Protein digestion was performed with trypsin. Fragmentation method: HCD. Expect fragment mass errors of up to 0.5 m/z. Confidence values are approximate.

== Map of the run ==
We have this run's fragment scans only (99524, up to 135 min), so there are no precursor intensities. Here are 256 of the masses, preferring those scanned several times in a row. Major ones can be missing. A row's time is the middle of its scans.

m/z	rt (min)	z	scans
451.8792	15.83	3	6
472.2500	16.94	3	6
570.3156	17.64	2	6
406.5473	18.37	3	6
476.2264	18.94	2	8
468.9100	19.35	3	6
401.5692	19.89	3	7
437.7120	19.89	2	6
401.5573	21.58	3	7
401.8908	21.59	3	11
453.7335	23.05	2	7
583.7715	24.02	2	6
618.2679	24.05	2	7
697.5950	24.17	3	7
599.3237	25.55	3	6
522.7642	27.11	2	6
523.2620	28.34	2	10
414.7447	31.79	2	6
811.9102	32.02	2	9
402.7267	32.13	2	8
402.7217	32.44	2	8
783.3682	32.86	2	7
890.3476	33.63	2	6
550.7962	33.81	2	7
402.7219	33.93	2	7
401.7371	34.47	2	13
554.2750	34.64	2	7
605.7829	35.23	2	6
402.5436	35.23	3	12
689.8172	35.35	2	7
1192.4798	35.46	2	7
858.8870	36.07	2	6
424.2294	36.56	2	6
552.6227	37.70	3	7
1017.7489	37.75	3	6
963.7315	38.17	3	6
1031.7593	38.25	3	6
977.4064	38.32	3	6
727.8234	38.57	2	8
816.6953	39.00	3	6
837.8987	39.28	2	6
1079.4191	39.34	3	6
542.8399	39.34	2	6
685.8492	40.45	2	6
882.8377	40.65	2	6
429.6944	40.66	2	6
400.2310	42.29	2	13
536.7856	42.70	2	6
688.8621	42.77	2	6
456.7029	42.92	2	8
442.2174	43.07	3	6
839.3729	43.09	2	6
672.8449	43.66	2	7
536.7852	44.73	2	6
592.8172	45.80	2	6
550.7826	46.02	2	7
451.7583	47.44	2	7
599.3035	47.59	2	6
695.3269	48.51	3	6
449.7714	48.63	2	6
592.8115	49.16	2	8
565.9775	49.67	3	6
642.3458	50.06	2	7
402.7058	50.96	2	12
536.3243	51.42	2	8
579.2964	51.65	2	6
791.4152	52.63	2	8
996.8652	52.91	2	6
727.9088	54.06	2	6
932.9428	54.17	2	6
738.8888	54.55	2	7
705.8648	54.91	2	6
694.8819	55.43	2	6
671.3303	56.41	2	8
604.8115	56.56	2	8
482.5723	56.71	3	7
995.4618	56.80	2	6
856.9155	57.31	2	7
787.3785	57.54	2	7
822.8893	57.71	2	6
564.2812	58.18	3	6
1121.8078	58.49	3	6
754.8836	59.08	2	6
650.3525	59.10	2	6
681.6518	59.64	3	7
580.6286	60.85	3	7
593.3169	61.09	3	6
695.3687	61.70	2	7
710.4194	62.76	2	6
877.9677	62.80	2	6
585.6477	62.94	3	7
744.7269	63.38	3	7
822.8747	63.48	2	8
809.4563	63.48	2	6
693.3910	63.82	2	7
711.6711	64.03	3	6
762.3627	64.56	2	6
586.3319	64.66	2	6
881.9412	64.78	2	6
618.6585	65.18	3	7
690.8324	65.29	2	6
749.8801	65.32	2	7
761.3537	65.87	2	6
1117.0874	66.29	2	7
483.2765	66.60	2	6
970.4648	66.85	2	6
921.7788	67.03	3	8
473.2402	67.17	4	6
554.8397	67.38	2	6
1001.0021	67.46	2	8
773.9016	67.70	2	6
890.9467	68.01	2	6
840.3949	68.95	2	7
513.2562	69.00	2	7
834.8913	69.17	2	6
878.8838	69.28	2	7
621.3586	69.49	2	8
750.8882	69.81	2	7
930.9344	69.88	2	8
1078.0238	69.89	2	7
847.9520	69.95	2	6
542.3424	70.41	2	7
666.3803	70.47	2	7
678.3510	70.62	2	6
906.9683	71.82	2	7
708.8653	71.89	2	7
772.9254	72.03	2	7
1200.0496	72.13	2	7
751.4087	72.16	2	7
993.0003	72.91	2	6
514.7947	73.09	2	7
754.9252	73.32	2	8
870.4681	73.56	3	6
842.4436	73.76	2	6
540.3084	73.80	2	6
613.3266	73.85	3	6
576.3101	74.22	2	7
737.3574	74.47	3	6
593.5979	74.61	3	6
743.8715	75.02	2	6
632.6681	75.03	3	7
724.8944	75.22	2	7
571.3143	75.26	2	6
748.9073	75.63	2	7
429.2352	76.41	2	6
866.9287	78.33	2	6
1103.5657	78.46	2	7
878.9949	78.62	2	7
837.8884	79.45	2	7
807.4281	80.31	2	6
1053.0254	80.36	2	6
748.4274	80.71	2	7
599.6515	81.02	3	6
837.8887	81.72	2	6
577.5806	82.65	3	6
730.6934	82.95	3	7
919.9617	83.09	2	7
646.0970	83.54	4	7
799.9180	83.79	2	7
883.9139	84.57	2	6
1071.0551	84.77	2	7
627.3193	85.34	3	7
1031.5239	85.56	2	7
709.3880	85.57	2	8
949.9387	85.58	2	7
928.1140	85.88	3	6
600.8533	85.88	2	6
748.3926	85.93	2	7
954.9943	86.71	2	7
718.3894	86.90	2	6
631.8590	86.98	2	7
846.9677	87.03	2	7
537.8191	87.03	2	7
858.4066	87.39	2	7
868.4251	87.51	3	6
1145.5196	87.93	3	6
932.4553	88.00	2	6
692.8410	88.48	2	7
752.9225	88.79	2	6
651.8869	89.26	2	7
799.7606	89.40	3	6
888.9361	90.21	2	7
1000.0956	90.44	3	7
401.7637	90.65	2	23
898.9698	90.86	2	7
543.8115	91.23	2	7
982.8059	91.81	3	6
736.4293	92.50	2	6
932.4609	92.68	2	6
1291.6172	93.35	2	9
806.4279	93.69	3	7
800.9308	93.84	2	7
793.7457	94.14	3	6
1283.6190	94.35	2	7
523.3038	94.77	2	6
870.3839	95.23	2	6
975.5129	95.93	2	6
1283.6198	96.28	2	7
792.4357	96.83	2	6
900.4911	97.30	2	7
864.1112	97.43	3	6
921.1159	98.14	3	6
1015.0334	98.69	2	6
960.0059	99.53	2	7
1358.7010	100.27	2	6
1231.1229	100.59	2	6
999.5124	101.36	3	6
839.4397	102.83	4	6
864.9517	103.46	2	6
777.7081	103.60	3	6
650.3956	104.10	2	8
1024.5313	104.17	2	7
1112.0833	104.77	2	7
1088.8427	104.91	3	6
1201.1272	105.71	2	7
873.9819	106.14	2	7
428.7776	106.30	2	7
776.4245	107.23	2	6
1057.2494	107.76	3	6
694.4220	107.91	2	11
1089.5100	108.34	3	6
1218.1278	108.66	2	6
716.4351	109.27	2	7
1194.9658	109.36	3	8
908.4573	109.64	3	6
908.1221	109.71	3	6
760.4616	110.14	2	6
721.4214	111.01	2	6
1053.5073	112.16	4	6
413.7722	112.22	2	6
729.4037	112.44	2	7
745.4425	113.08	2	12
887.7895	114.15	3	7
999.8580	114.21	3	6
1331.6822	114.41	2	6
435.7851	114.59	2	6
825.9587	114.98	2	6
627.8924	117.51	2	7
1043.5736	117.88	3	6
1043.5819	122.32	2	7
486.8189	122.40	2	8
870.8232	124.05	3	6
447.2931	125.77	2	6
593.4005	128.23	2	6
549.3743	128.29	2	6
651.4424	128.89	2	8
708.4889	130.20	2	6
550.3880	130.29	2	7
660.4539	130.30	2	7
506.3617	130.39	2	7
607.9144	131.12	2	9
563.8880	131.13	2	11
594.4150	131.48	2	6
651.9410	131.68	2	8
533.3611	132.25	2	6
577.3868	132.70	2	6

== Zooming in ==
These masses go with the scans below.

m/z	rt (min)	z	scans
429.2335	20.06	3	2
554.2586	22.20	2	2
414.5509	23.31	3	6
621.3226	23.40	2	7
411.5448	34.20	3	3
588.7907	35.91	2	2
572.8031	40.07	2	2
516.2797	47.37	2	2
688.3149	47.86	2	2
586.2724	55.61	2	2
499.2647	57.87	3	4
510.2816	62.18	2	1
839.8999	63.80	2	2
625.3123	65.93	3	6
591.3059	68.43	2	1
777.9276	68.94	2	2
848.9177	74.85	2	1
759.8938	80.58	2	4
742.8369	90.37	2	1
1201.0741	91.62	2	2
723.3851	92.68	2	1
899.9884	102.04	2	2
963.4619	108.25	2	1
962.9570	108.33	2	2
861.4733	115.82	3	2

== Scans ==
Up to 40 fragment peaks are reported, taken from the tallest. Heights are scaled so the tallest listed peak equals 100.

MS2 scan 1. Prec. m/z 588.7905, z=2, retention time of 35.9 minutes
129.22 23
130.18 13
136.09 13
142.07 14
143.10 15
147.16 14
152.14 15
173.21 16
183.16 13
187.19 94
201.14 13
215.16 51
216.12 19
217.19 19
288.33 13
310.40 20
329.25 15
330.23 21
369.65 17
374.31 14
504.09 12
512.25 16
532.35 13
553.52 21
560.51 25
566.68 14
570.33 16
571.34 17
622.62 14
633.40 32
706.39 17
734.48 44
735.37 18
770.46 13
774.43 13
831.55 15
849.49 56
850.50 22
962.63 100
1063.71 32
Sequences that fit:
#1 LTLDTGENGEK | confident, 99%
Peaks accounted for:
| m/z | ion |
|---|---|
| 147.16 | y1 |
| 633.40 | y6 |
| 734.48 | y7 |
| 849.49 | y8 |
| 962.63 | y9 |
| 1063.71 | y10 |
| 532.35 | y10^2+ |
| 215.16 | b2 |
| 129.22 | y1-18 |
| 831.55 | y8-18 |
| 310.40 | b3-18 |
| 187.19 | a2 |
| 735.37 | y7 13C |
| 850.50 | y8 13C |

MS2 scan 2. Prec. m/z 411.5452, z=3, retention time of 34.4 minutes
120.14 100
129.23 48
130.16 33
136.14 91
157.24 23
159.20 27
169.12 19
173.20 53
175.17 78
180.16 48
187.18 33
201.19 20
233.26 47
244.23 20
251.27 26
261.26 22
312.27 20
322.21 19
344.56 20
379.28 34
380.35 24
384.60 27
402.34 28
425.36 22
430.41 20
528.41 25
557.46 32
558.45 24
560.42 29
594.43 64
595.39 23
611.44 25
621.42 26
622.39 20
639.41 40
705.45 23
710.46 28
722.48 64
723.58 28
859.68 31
Sequences that fit:
#1 IM[+15.9949]IHQGSAGFR | confident, 99%
Peaks accounted for:
| m/z | ion |
|---|---|
| 175.17 | y1 |
| 322.21 | y2 |
| 379.28 | y3 |
| 594.43 | y6 |
| 722.48 | y7 |
| 430.41 | y8^2+ |
| 560.42 | y10^2+ |
| 261.26 | b2 |
| 639.41 | b5 |
| 157.24 | y1-18 |
| 705.45 | y7-17 |
| 621.42 | b5-18 |
| 233.26 | a2 |
| 120.14 | F immonium |
| 595.39 | y6 13C |
| 723.58 | y7 13C |

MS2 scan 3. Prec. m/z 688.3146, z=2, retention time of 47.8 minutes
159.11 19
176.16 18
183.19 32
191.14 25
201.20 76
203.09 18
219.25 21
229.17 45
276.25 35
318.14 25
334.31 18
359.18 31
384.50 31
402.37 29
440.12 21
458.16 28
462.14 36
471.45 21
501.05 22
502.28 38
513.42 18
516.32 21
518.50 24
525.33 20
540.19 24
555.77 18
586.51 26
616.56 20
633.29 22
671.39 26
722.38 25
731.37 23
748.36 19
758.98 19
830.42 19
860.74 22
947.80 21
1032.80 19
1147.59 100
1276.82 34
Sequences that fit:
#1 VEDGDNLDEIEK | confident, 99%
Peaks accounted for:
| m/z | ion |
|---|---|
| 276.25 | y2 |
| 518.50 | y4 |
| 633.29 | y5 |
| 860.74 | y7 |
| 1032.80 | y9 |
| 1147.59 | y10 |
| 1276.82 | y11 |
| 229.17 | b2 |
| 516.32 | b5 |
| 201.20 | a2 |
| 830.42 | a8 |

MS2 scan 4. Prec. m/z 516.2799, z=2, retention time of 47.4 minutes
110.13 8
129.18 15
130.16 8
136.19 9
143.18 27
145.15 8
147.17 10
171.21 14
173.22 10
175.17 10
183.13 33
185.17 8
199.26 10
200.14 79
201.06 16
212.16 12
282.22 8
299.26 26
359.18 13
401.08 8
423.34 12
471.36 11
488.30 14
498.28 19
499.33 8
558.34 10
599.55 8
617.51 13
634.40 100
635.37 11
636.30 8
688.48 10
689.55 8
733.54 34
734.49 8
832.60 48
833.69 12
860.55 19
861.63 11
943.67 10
Sequences that fit:
#1 AQVVPNFEK | confident, 99%
Peaks accounted for:
| m/z | ion |
|---|---|
| 147.17 | y1 |
| 423.34 | y3 |
| 634.40 | y5 |
| 733.54 | y6 |
| 832.60 | y7 |
| 200.14 | b2 |
| 299.26 | b3 |
| 129.18 | y1-18 |
| 183.13 | b2-17 |
| 282.22 | b3-17 |
| 635.37 | y5 13C |
| 734.49 | y6 13C |
| 833.69 | y7 13C |

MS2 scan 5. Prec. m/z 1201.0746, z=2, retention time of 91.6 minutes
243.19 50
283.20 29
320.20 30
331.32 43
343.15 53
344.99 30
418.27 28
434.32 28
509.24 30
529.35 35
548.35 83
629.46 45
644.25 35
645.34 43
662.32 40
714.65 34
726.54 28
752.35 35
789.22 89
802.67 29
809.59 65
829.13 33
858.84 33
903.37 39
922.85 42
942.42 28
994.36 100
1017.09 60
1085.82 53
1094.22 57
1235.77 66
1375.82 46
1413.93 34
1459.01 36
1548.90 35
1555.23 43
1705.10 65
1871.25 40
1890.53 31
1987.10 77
Sequences that fit:
#1 NQATPGQYQLTNYLFNDTNAK | probable, 90%
Peaks accounted for:
| m/z | ion |
|---|---|
| 548.35 | y5 |
| 662.32 | y6 |
| 809.59 | y7 |
| 922.85 | y8 |
| 1085.82 | y9 |
| 1413.93 | y12 |
| 1705.10 | y14 |
| 1987.10 | y17 |
| 994.36 | y17^2+ |
| 243.19 | b2 |

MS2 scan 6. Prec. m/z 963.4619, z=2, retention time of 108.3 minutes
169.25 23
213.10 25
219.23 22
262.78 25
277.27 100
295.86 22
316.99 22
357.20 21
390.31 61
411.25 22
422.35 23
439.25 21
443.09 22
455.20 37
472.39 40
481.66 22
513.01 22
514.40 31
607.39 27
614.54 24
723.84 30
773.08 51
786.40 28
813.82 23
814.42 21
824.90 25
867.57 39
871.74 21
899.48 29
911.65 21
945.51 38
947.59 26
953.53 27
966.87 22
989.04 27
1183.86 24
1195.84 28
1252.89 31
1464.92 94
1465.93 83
Sequences that fit:
#1 FELAPDGTFEEISQWR via the M+1 peak | likely, 70%
Peaks accounted for:
| m/z | ion |
|---|---|
| 947.59 | y7 |
| 1195.84 | y9 |
| 1252.89 | y10 |
| 1464.92 | y12 |
| 277.27 | b2 |
| 390.31 | b3 |
| 472.39 | y3-17 |
| 1465.93 | y12 13C |

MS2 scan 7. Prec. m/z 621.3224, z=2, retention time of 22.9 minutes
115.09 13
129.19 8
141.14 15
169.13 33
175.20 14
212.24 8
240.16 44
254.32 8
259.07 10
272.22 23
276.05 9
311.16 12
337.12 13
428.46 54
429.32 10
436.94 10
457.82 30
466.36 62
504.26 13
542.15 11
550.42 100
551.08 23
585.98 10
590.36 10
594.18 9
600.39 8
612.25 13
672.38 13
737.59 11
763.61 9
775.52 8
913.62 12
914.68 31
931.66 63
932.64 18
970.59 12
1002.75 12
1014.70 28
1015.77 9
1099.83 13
Sequences that fit:
#1 AAPAPAYGDRPR | confident, 99%
Peaks accounted for:
| m/z | ion |
|---|---|
| 175.20 | y1 |
| 272.22 | y2 |
| 428.46 | y3 |
| 600.39 | y5 |
| 763.61 | y6 |
| 931.66 | y8 |
| 466.36 | y8^2+ |
| 1002.75 | y9 |
| 1099.83 | y10 |
| 550.42 | y10^2+ |
| 585.98 | y11^2+ |
| 240.16 | b3 |
| 311.16 | b4 |
| 970.59 | b10 |
| 254.32 | y2-18 |
| 913.62 | y8-18 |
| 115.09 | a2 |
| 212.24 | a3 |
| 612.25 | prec-18^2+ |
| 429.32 | y3 13C |
| 932.64 | y8 13C |

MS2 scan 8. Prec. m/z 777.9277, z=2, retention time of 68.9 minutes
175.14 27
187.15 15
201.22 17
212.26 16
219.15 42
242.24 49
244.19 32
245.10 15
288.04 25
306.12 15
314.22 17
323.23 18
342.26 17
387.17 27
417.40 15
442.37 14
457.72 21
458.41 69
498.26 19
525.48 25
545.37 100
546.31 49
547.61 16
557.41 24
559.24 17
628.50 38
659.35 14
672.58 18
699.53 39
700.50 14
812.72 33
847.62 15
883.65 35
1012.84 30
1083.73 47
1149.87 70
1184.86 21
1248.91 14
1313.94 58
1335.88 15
Sequences that fit:
#1 IQETAEALAAVPSVR | confident, 99%
Peaks accounted for:
| m/z | ion |
|---|---|
| 175.14 | y1 |
| 458.41 | y4 |
| 557.41 | y5 |
| 628.50 | y6 |
| 699.53 | y7 |
| 812.72 | y8 |
| 883.65 | y9 |
| 442.37 | y9^2+ |
| 1012.84 | y10 |
| 1083.73 | y11 |
| 1184.86 | y12 |
| 1313.94 | y13 |
| 242.24 | b2 |
| 672.58 | b6 |
| 525.48 | b5-18 |
| 700.50 | y7 13C |

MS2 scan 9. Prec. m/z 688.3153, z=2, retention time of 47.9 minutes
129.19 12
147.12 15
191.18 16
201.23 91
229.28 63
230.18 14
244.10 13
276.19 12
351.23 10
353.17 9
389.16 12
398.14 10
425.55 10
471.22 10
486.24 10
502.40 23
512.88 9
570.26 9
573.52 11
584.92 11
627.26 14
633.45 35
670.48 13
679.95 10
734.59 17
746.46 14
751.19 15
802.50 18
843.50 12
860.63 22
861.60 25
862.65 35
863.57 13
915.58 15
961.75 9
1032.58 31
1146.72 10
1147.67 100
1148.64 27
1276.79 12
Same precursor as scan 3 and at about the same time. Shared peaks include scan 3's b2, y2, y5, y7, y9, y10 and y11.
Sequences that fit:
#1 VEDGDNLDEIEK | confident, 99%
Peaks accounted for:
| m/z | ion |
|---|---|
| 147.12 | y1 |
| 276.19 | y2 |
| 389.16 | y3 |
| 633.45 | y5 |
| 746.46 | y6 |
| 860.63 | y7 |
| 1032.58 | y9 |
| 1147.67 | y10 |
| 1276.79 | y11 |
| 229.28 | b2 |
| 129.19 | y1-18 |
| 843.50 | y7-17 |
| 201.23 | a2 |
| 1148.64 | y10 13C |

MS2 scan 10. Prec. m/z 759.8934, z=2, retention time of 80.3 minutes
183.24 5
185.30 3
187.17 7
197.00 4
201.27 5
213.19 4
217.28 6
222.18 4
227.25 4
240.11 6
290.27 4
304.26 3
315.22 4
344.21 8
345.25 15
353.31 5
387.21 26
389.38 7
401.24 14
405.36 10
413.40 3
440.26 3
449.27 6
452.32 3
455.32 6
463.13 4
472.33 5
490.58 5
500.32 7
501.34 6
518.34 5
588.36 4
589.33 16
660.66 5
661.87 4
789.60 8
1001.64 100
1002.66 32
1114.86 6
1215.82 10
Sequences that fit:
#1 FGVTIPDEAAETIR | confident, 99%
Peaks accounted for:
| m/z | ion |
|---|---|
| 389.38 | y3 |
| 589.33 | y5 |
| 660.66 | y6 |
| 789.60 | y7 |
| 1001.64 | y9 |
| 1114.86 | y10 |
| 1215.82 | y11 |
| 304.26 | b3 |
| 405.36 | b4 |
| 187.17 | b2-18 |
| 387.21 | b4-18 |
| 490.58 | a5 |
| 1002.66 | y9 13C |

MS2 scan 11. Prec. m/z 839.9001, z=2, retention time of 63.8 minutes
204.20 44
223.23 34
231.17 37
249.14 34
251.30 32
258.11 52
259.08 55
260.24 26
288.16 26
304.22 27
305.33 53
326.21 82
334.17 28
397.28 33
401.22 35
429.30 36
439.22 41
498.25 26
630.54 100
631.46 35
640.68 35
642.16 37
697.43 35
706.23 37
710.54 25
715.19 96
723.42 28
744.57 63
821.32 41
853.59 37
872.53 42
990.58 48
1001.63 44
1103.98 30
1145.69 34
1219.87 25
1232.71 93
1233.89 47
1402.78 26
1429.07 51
Sequences that fit:
#1 EFGLSGSEQNPDLTGK | confident, 99%
Peaks accounted for:
| m/z | ion |
|---|---|
| 204.20 | y2 |
| 305.33 | y3 |
| 630.54 | y6 |
| 744.57 | y7 |
| 872.53 | y8 |
| 1001.63 | y9 |
| 1145.69 | y11 |
| 1232.71 | y12 |
| 1402.78 | y14 |
| 334.17 | b3 |
| 288.16 | y3-17 |
| 429.30 | b4-18 |
| 249.14 | a2 |
| 631.46 | y6 13C |
| 1233.89 | y12 13C |

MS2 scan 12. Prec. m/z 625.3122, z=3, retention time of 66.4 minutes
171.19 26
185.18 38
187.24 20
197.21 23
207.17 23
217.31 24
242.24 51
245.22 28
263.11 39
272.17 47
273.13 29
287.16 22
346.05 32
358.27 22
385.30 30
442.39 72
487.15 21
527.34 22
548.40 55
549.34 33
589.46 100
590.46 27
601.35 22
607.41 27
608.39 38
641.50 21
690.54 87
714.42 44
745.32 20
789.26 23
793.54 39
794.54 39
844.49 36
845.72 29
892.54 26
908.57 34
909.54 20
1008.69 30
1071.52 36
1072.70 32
Sequences that fit:
#1 TFHTGGIAGGGDITM[+15.9949]GLPR | confident, 99%
Peaks accounted for:
| m/z | ion |
|---|---|
| 272.17 | y2 |
| 385.30 | y3 |
| 442.39 | y4 |
| 589.46 | y5 |
| 690.54 | y6 |
| 346.05 | y6^2+ |
| 487.15 | b4 |
| 601.35 | b6 |
| 714.42 | b7 |
| 1071.52 | b12 |
| 527.34 | b12-18^2+ or b5-17 |
| 745.32 | b16^2+ or y16^2+ |
| 590.46 | y5 13C |

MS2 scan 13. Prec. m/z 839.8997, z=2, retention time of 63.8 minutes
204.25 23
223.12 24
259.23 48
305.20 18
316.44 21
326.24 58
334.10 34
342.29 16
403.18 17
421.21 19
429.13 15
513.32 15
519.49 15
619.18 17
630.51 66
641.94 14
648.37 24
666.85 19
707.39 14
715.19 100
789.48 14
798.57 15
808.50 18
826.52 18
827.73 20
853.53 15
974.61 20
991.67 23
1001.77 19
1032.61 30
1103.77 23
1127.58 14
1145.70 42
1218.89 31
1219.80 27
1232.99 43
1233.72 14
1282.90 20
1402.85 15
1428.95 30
The same precursor as scan 11 and at about the same time. Recurring here: scan 11's b3, y2, y3, y6, y9, y11, y12 and y14.
Sequences that fit:
#1 EFGLSGSEQNPDLTGK | confident, 99%
Peaks accounted for:
| m/z | ion |
|---|---|
| 204.25 | y2 |
| 305.20 | y3 |
| 630.51 | y6 |
| 1001.77 | y9 |
| 1145.70 | y11 |
| 1232.99 | y12 |
| 1402.85 | y14 |
| 334.10 | b3 |
| 1127.58 | y11-18 |
| 259.23 | b2-18 |
| 316.44 | b3-18 |
| 789.48 | b8-18 |
| 1032.61 | b10-17 |
| 1233.72 | a12 |

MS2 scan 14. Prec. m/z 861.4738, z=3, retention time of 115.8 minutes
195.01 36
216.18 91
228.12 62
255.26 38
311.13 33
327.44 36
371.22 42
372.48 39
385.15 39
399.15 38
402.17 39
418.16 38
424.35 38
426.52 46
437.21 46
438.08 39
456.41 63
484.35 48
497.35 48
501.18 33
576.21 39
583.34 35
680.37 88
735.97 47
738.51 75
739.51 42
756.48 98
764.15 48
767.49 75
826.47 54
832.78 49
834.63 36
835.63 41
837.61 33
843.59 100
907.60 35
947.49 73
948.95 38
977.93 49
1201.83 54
Sequences that fit:
#1 SQGEVQGGLVDIVVHNLQIVAPGPR | probable, 90%
Peaks accounted for:
| m/z | ion |
|---|---|
| 426.52 | y4 |
| 497.35 | y5 |
| 837.61 | y8 |
| 1201.83 | y11 |
| 948.95 | y18^2+ |
| 977.93 | y19^2+ |
| 832.78 | y24^3+ |
| 216.18 | b2 |
| 402.17 | b4 |
| 501.18 | b5 |

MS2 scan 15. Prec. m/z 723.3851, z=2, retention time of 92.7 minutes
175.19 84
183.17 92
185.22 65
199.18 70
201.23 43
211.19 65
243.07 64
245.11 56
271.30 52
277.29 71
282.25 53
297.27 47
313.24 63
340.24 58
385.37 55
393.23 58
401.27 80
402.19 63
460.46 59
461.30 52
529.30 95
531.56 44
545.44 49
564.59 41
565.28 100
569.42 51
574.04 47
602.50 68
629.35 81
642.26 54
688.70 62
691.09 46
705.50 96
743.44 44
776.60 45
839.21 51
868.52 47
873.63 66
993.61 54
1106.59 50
Sequences that fit:
#1 ELPLEYAVELNR | confident, 99%
Peaks accounted for:
| m/z | ion |
|---|---|
| 175.19 | y1 |
| 531.56 | y4 |
| 993.61 | y8 |
| 1106.59 | y9 |
| 602.50 | y10^2+ |
| 243.07 | b2 |
| 340.24 | b3 |

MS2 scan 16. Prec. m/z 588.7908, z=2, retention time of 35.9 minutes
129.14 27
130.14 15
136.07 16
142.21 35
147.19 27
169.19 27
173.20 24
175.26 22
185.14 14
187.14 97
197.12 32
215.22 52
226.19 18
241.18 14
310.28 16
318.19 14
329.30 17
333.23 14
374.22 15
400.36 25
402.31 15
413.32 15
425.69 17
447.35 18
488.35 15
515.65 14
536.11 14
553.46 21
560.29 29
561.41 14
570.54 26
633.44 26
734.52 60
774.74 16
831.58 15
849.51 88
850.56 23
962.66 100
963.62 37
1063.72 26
The same precursor as scan 1 and at about the same time. The peaks in common include that scan's b2, y1, y6, y7, y8, y9 and y10.
Sequences that fit:
#1 LTLDTGENGEK | confident, 99%
Peaks accounted for:
| m/z | ion |
|---|---|
| 147.19 | y1 |
| 333.23 | y3 |
| 447.35 | y4 |
| 633.44 | y6 |
| 734.52 | y7 |
| 849.51 | y8 |
| 962.66 | y9 |
| 1063.72 | y10 |
| 215.22 | b2 |
| 129.14 | y1-18 |
| 831.58 | y8-18 |
| 197.12 | b2-18 |
| 310.28 | b3-18 |
| 187.14 | a2 |
| 850.56 | y8 13C |
| 963.62 | y9 13C |

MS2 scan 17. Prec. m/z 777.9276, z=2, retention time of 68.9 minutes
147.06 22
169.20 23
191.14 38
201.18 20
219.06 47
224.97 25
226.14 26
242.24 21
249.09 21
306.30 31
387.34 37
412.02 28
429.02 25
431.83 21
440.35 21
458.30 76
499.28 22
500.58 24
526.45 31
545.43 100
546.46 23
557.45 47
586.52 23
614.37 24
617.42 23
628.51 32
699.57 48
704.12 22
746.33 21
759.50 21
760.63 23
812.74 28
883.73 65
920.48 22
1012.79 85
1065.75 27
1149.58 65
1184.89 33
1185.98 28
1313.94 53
The same precursor as scan 8 and at about the same time. Shared peaks include that scan's y5, y6, y7, y8, y9, y10, y12 and y13.
Sequences that fit:
#1 IQETAEALAAVPSVR | confident, 99%
Peaks accounted for:
| m/z | ion |
|---|---|
| 458.30 | y4 |
| 557.45 | y5 |
| 628.51 | y6 |
| 699.57 | y7 |
| 812.74 | y8 |
| 883.73 | y9 |
| 1012.79 | y10 |
| 1184.89 | y12 |
| 1313.94 | y13 |
| 242.24 | b2 |
| 440.35 | y4-18 |
| 1065.75 | y11-18 |
| 526.45 | b5-17 |
| 1185.98 | y12 13C |

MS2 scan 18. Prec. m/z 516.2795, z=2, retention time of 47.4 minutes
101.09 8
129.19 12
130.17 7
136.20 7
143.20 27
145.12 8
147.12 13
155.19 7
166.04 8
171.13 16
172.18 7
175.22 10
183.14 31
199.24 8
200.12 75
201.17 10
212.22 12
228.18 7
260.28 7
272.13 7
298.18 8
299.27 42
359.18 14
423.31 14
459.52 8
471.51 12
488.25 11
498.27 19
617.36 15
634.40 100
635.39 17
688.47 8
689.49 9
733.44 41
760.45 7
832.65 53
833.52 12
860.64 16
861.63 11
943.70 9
Same precursor as scan 4 and at about the same time. Recurring here: that scan's b2, b3, y1, y3, y5, y6 and y7.
Sequences that fit:
#1 AQVVPNFEK | confident, 99%
Peaks accounted for:
| m/z | ion |
|---|---|
| 147.12 | y1 |
| 423.31 | y3 |
| 634.40 | y5 |
| 733.44 | y6 |
| 832.65 | y7 |
| 200.12 | b2 |
| 299.27 | b3 |
| 129.19 | y1-18 |
| 260.28 | y4-18^2+ |
| 617.36 | y5-17 |
| 183.14 | b2-17 |
| 635.39 | y5 13C |
| 833.52 | y7 13C |

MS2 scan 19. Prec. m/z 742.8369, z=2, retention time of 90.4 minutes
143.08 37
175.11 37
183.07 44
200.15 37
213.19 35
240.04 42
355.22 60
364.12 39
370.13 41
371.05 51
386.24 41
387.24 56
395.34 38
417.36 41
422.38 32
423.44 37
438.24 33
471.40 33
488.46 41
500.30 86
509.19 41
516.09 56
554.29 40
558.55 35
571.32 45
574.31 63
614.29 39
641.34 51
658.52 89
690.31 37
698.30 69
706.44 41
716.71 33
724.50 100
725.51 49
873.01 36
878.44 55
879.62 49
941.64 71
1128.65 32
Sequences that fit:
#1 [-17.0265]-QTTDDPWSALPDR | confident, 99%
Peaks accounted for:
| m/z | ion |
|---|---|
| 175.11 | y1 |
| 387.24 | y3 |
| 500.30 | y4 |
| 571.32 | y5 |
| 658.52 | y6 |
| 941.64 | y8 |
| 471.40 | y8^2+ |
| 213.19 | b2 |
| 641.34 | b6 |

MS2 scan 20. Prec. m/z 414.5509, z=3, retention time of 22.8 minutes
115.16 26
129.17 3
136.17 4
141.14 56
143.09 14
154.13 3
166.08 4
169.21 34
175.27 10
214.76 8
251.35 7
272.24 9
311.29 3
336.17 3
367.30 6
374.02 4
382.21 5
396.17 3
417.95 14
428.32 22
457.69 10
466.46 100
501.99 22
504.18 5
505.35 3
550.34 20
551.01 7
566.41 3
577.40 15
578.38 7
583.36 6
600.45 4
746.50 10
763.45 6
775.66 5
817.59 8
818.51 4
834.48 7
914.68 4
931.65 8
Same neutral mass as scan 7, at another charge and at about the same time. Shared peaks include scan 7's y1, y2, y3, y5, y6, y8, y8^2+ and y10^2+.
Sequences that fit:
#1 AAPAPAYGDRPR | confident, 99%
Peaks accounted for:
| m/z | ion |
|---|---|
| 175.27 | y1 |
| 272.24 | y2 |
| 428.32 | y3 |
| 214.76 | y3^2+ |
| 600.45 | y5 |
| 763.45 | y6 |
| 382.21 | y6^2+ |
| 834.48 | y7 |
| 417.95 | y7^2+ |
| 931.65 | y8 |
| 466.46 | y8^2+ |
| 501.99 | y9^2+ |
| 550.34 | y10^2+ |
| 143.09 | b2 |
| 311.29 | b4 |
| 583.36 | y5-17 |
| 746.50 | y6-17 |
| 115.16 | a2 |
| 457.69 | y8-17^2+ or y8-18^2+ |
| 136.17 | Y immonium |

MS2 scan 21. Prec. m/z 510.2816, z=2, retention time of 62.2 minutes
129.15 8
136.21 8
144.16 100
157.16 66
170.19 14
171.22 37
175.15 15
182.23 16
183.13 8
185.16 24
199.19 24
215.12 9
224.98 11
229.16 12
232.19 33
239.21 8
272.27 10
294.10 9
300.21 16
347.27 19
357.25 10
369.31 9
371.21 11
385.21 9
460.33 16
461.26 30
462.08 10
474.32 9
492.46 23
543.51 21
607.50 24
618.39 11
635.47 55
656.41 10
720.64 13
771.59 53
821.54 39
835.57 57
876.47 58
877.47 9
Sequences that fit:
#1 ALDLM[+15.9949]LTAR | confident, 99%
Peaks accounted for:
| m/z | ion |
|---|---|
| 175.15 | y1 |
| 347.27 | y3 |
| 460.33 | y4 |
| 607.50 | y5 |
| 835.57 | y7 |
| 185.16 | b2 |
| 300.21 | b3 |
| 229.16 | y2-17 |
| 157.16 | a2 |
| 272.27 | a3 |

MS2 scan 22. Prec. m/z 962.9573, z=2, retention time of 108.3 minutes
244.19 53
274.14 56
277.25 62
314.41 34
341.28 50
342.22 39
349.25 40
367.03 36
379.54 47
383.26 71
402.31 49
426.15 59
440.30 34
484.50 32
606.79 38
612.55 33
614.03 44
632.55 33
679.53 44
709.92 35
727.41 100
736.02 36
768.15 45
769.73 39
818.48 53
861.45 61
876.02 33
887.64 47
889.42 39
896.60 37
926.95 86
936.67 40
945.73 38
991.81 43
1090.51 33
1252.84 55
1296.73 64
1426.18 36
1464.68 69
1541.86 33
Sequences that fit:
#1 FELAPDGTFEEISQWR | likely, 80%
Peaks accounted for:
| m/z | ion |
|---|---|
| 818.48 | y6 |
| 1252.84 | y10 |
| 1464.68 | y12 |
| 889.42 | y15^2+ |
| 277.25 | b2 |

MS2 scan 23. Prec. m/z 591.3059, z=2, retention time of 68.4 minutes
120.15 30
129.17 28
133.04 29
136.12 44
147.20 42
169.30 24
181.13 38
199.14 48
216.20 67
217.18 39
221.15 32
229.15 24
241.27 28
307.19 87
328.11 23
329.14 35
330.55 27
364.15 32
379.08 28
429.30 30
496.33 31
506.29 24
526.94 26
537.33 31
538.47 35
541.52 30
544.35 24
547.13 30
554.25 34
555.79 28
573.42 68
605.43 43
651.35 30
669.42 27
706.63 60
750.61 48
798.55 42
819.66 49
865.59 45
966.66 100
Sequences that fit:
#1 SQTDVLDLYK | confident, 99%
Peaks accounted for:
| m/z | ion |
|---|---|
| 147.20 | y1 |
| 538.47 | y4 |
| 651.35 | y5 |
| 750.61 | y6 |
| 865.59 | y7 |
| 966.66 | y8 |
| 216.20 | b2 |
| 129.17 | y1-18 |
| 199.14 | b2-17 |
| 136.12 | Y immonium |

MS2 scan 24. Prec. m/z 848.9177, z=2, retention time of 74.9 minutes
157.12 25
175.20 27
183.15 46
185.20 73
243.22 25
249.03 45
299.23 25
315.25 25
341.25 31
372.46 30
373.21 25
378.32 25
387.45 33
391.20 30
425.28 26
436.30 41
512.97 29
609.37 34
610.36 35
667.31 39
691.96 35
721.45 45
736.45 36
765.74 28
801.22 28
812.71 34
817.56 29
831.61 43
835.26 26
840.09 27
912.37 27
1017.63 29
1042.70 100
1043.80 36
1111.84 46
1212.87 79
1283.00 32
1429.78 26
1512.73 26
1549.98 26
Sequences that fit:
#1 ALDGQGITFYGNVEGR | probable, 90%
Peaks accounted for:
| m/z | ion |
|---|---|
| 175.20 | y1 |
| 1042.70 | y9 |
| 1212.87 | y11 |
| 1512.73 | y14 |
| 185.20 | b2 |
| 512.97 | y9-18^2+ |
| 157.12 | a2 or y1-18 |
| 840.09 | prec-18^2+ |
| 1043.80 | y9 13C |

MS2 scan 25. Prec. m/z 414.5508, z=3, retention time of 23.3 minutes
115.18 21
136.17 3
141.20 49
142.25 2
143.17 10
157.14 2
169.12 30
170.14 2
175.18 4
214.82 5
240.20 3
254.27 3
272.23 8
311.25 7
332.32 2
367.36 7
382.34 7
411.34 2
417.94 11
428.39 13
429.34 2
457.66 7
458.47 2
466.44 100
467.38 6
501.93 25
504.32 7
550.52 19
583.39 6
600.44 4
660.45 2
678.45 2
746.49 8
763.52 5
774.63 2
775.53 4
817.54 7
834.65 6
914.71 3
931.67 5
The same precursor as scan 20. Shared peaks include scan 20's y6, y6^2+, y7, y7^2+, y8, y8^2+, y9^2+ and y10^2+.
Sequences that fit:
#1 AAPAPAYGDRPR | confident, 99%
Peaks accounted for:
| m/z | ion |
|---|---|
| 175.18 | y1 |
| 428.39 | y3 |
| 214.82 | y3^2+ |
| 600.44 | y5 |
| 763.52 | y6 |
| 382.34 | y6^2+ |
| 834.65 | y7 |
| 417.94 | y7^2+ |
| 931.67 | y8 |
| 466.44 | y8^2+ |
| 501.93 | y9^2+ |
| 550.52 | y10^2+ |
| 143.17 | b2 |
| 240.20 | b3 |
| 311.25 | b4 |
| 157.14 | y1-18 |
| 254.27 | y2-18 |
| 411.34 | y3-17 |
| 583.39 | y5-17 |
| 746.49 | y6-17 |
| 817.54 | y7-17 |
| 115.18 | a2 |
| 136.17 | Y immonium |
| 429.34 | y3 13C |

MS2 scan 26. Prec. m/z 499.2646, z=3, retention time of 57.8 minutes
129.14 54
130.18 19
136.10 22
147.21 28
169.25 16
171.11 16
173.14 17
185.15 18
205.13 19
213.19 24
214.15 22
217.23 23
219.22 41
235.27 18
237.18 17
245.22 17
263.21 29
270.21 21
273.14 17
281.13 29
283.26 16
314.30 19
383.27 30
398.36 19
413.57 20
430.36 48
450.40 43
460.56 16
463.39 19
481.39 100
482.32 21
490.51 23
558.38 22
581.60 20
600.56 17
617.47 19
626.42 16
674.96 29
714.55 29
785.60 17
Sequences that fit:
#1 FPDTSSFGVKPVSK | probable, 90%
Peaks accounted for:
| m/z | ion |
|---|---|
| 147.21 | y1 |
| 430.36 | y4 |
| 558.38 | y5 |
| 714.55 | y7 |
| 626.42 | y12^2+ |
| 674.96 | y13^2+ |
| 450.40 | y13^3+ |
| 245.22 | b2 |
| 129.14 | y1-18 |
| 217.23 | a2 or y2-17 |
| 617.47 | y12-18^2+ or b6-18 |

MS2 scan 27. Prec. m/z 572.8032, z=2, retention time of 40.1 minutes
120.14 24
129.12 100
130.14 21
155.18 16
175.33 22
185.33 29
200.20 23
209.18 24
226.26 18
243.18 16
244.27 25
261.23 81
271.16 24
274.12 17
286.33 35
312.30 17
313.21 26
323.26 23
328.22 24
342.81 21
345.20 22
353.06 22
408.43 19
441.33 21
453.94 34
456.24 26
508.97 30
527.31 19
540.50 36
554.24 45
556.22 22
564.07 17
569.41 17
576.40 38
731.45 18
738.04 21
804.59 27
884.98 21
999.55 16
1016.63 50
Sequences that fit:
#1 KPDDLPAFNK | confident, 99%
Peaks accounted for:
| m/z | ion |
|---|---|
| 261.23 | y2 |
| 408.43 | y3 |
| 576.40 | y5 |
| 345.20 | y6^2+ |
| 804.59 | y7 |
| 1016.63 | y9 |
| 508.97 | y9^2+ |
| 226.26 | b2 |
| 456.24 | b4 |
| 569.41 | b5 |
| 129.12 | y1-18 |
| 243.18 | y2-18 |
| 244.27 | y2-17 |
| 999.55 | y9-17 |
| 209.18 | b2-17 |
| 323.26 | b3-18 |
| 313.21 | a3 |
| 564.07 | prec-18^2+ |
| 120.14 | F immonium |

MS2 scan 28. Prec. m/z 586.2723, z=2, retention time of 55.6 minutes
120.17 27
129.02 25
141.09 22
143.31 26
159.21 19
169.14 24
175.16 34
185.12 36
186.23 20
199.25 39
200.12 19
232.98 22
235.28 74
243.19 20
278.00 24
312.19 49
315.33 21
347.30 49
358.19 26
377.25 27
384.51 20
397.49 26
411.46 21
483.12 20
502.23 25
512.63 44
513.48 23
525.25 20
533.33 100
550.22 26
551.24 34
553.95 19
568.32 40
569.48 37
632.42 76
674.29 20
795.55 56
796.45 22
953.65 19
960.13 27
Sequences that fit:
#1 DFNYVADTAR | confident, 99%
Peaks accounted for:
| m/z | ion |
|---|---|
| 175.16 | y1 |
| 347.30 | y3 |
| 533.33 | y5 |
| 632.42 | y6 |
| 795.55 | y7 |
| 377.25 | b3 |
| 235.28 | a2 |
| 120.17 | F immonium |
| 796.45 | y7 13C |

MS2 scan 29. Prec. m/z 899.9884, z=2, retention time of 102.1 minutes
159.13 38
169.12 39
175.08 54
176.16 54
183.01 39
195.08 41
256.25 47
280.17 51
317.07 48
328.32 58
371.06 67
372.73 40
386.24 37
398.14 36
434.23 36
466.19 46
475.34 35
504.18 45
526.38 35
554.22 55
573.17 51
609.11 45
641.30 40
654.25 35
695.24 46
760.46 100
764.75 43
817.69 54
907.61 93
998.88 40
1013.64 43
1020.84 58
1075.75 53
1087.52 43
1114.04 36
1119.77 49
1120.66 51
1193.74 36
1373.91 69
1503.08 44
Sequences that fit:
#1 APEPATLVIFGATGDLAR | probable, 90%
Peaks accounted for:
| m/z | ion |
|---|---|
| 175.08 | y1 |
| 760.46 | y8 |
| 907.61 | y9 |
| 1020.84 | y10 |
| 1119.77 | y11 |
| 169.12 | b2 |
| 466.19 | b5 |
| 280.17 | b3-18 |

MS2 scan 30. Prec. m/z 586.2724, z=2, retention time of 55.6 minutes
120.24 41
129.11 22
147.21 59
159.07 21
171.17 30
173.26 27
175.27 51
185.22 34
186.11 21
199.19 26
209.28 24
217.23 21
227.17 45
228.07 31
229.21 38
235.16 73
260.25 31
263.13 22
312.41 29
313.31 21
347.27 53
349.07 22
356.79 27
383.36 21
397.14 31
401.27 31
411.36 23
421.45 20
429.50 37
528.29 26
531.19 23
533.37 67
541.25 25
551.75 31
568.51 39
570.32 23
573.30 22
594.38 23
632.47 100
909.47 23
The same precursor as scan 28 and at about the same time. Recurring here: scan 28's y1, y3, y5 and y6.
Sequences that fit:
#1 DFNYVADTAR | confident, 99%
Peaks accounted for:
| m/z | ion |
|---|---|
| 175.27 | y1 |
| 347.27 | y3 |
| 533.37 | y5 |
| 632.47 | y6 |
| 263.13 | b2 |
| 235.16 | a2 |
| 349.07 | a3 |
| 909.47 | y8 or b8-17 |
| 120.24 | F immonium |

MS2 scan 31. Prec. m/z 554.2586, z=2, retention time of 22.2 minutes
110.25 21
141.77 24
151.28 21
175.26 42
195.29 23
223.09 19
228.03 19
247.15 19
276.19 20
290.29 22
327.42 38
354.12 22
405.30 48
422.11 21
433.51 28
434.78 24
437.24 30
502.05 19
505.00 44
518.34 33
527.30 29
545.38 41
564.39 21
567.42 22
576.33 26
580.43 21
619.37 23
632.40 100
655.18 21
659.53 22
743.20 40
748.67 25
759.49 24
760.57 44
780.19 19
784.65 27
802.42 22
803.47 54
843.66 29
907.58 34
Sequences that fit: not identified

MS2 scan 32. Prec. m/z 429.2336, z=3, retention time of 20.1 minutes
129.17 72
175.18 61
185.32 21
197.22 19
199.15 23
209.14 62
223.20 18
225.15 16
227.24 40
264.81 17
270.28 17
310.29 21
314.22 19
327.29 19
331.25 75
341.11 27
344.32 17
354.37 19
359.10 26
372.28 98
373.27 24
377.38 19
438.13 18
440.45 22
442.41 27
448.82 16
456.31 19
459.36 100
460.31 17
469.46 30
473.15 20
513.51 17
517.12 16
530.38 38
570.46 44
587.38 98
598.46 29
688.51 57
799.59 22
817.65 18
Sequences that fit:
#1 KSGVPETGAQGVR | confident, 99%
Peaks accounted for:
| m/z | ion |
|---|---|
| 175.18 | y1 |
| 331.25 | y3 |
| 459.36 | y4 |
| 530.38 | y5 |
| 587.38 | y6 |
| 688.51 | y7 |
| 372.28 | b4 |
| 598.46 | b6 |
| 314.22 | y3-17 |
| 448.82 | y9-18^2+ |
| 199.15 | b2-17 |
| 354.37 | b4-18 |
| 344.32 | a4 |
| 469.46 | b5 or b10-18^2+ |
| 373.27 | b4 13C |
| 460.31 | y4 13C |

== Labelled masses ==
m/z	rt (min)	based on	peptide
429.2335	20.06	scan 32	KSGVPETGAQGVR
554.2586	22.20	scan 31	not assigned
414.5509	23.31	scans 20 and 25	AAPAPAYGDRPR
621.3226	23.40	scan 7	AAPAPAYGDRPR
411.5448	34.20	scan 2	IM[+15.9949]IHQGSAGFR
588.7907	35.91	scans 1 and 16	LTLDTGENGEK
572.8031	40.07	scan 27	KPDDLPAFNK
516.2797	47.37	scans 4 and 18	AQVVPNFEK
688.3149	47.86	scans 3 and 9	VEDGDNLDEIEK
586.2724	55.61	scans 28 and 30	DFNYVADTAR
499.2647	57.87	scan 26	FPDTSSFGVKPVSK
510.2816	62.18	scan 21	ALDLM[+15.9949]LTAR
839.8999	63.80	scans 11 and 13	EFGLSGSEQNPDLTGK
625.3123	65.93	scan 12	TFHTGGIAGGGDITM[+15.9949]GLPR
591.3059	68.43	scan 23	SQTDVLDLYK
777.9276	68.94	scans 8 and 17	IQETAEALAAVPSVR
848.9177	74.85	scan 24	ALDGQGITFYGNVEGR
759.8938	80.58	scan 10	FGVTIPDEAAETIR
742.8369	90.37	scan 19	[-17.0265]-QTTDDPWSALPDR
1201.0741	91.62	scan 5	NQATPGQYQLTNYLFNDTNAK
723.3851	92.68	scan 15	ELPLEYAVELNR
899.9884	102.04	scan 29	APEPATLVIFGATGDLAR
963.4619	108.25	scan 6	FELAPDGTFEEISQWR via the M+1 peak (uncertain)
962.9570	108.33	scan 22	FELAPDGTFEEISQWR (uncertain)
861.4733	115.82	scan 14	SQGEVQGGLVDIVVHNLQIVAPGPR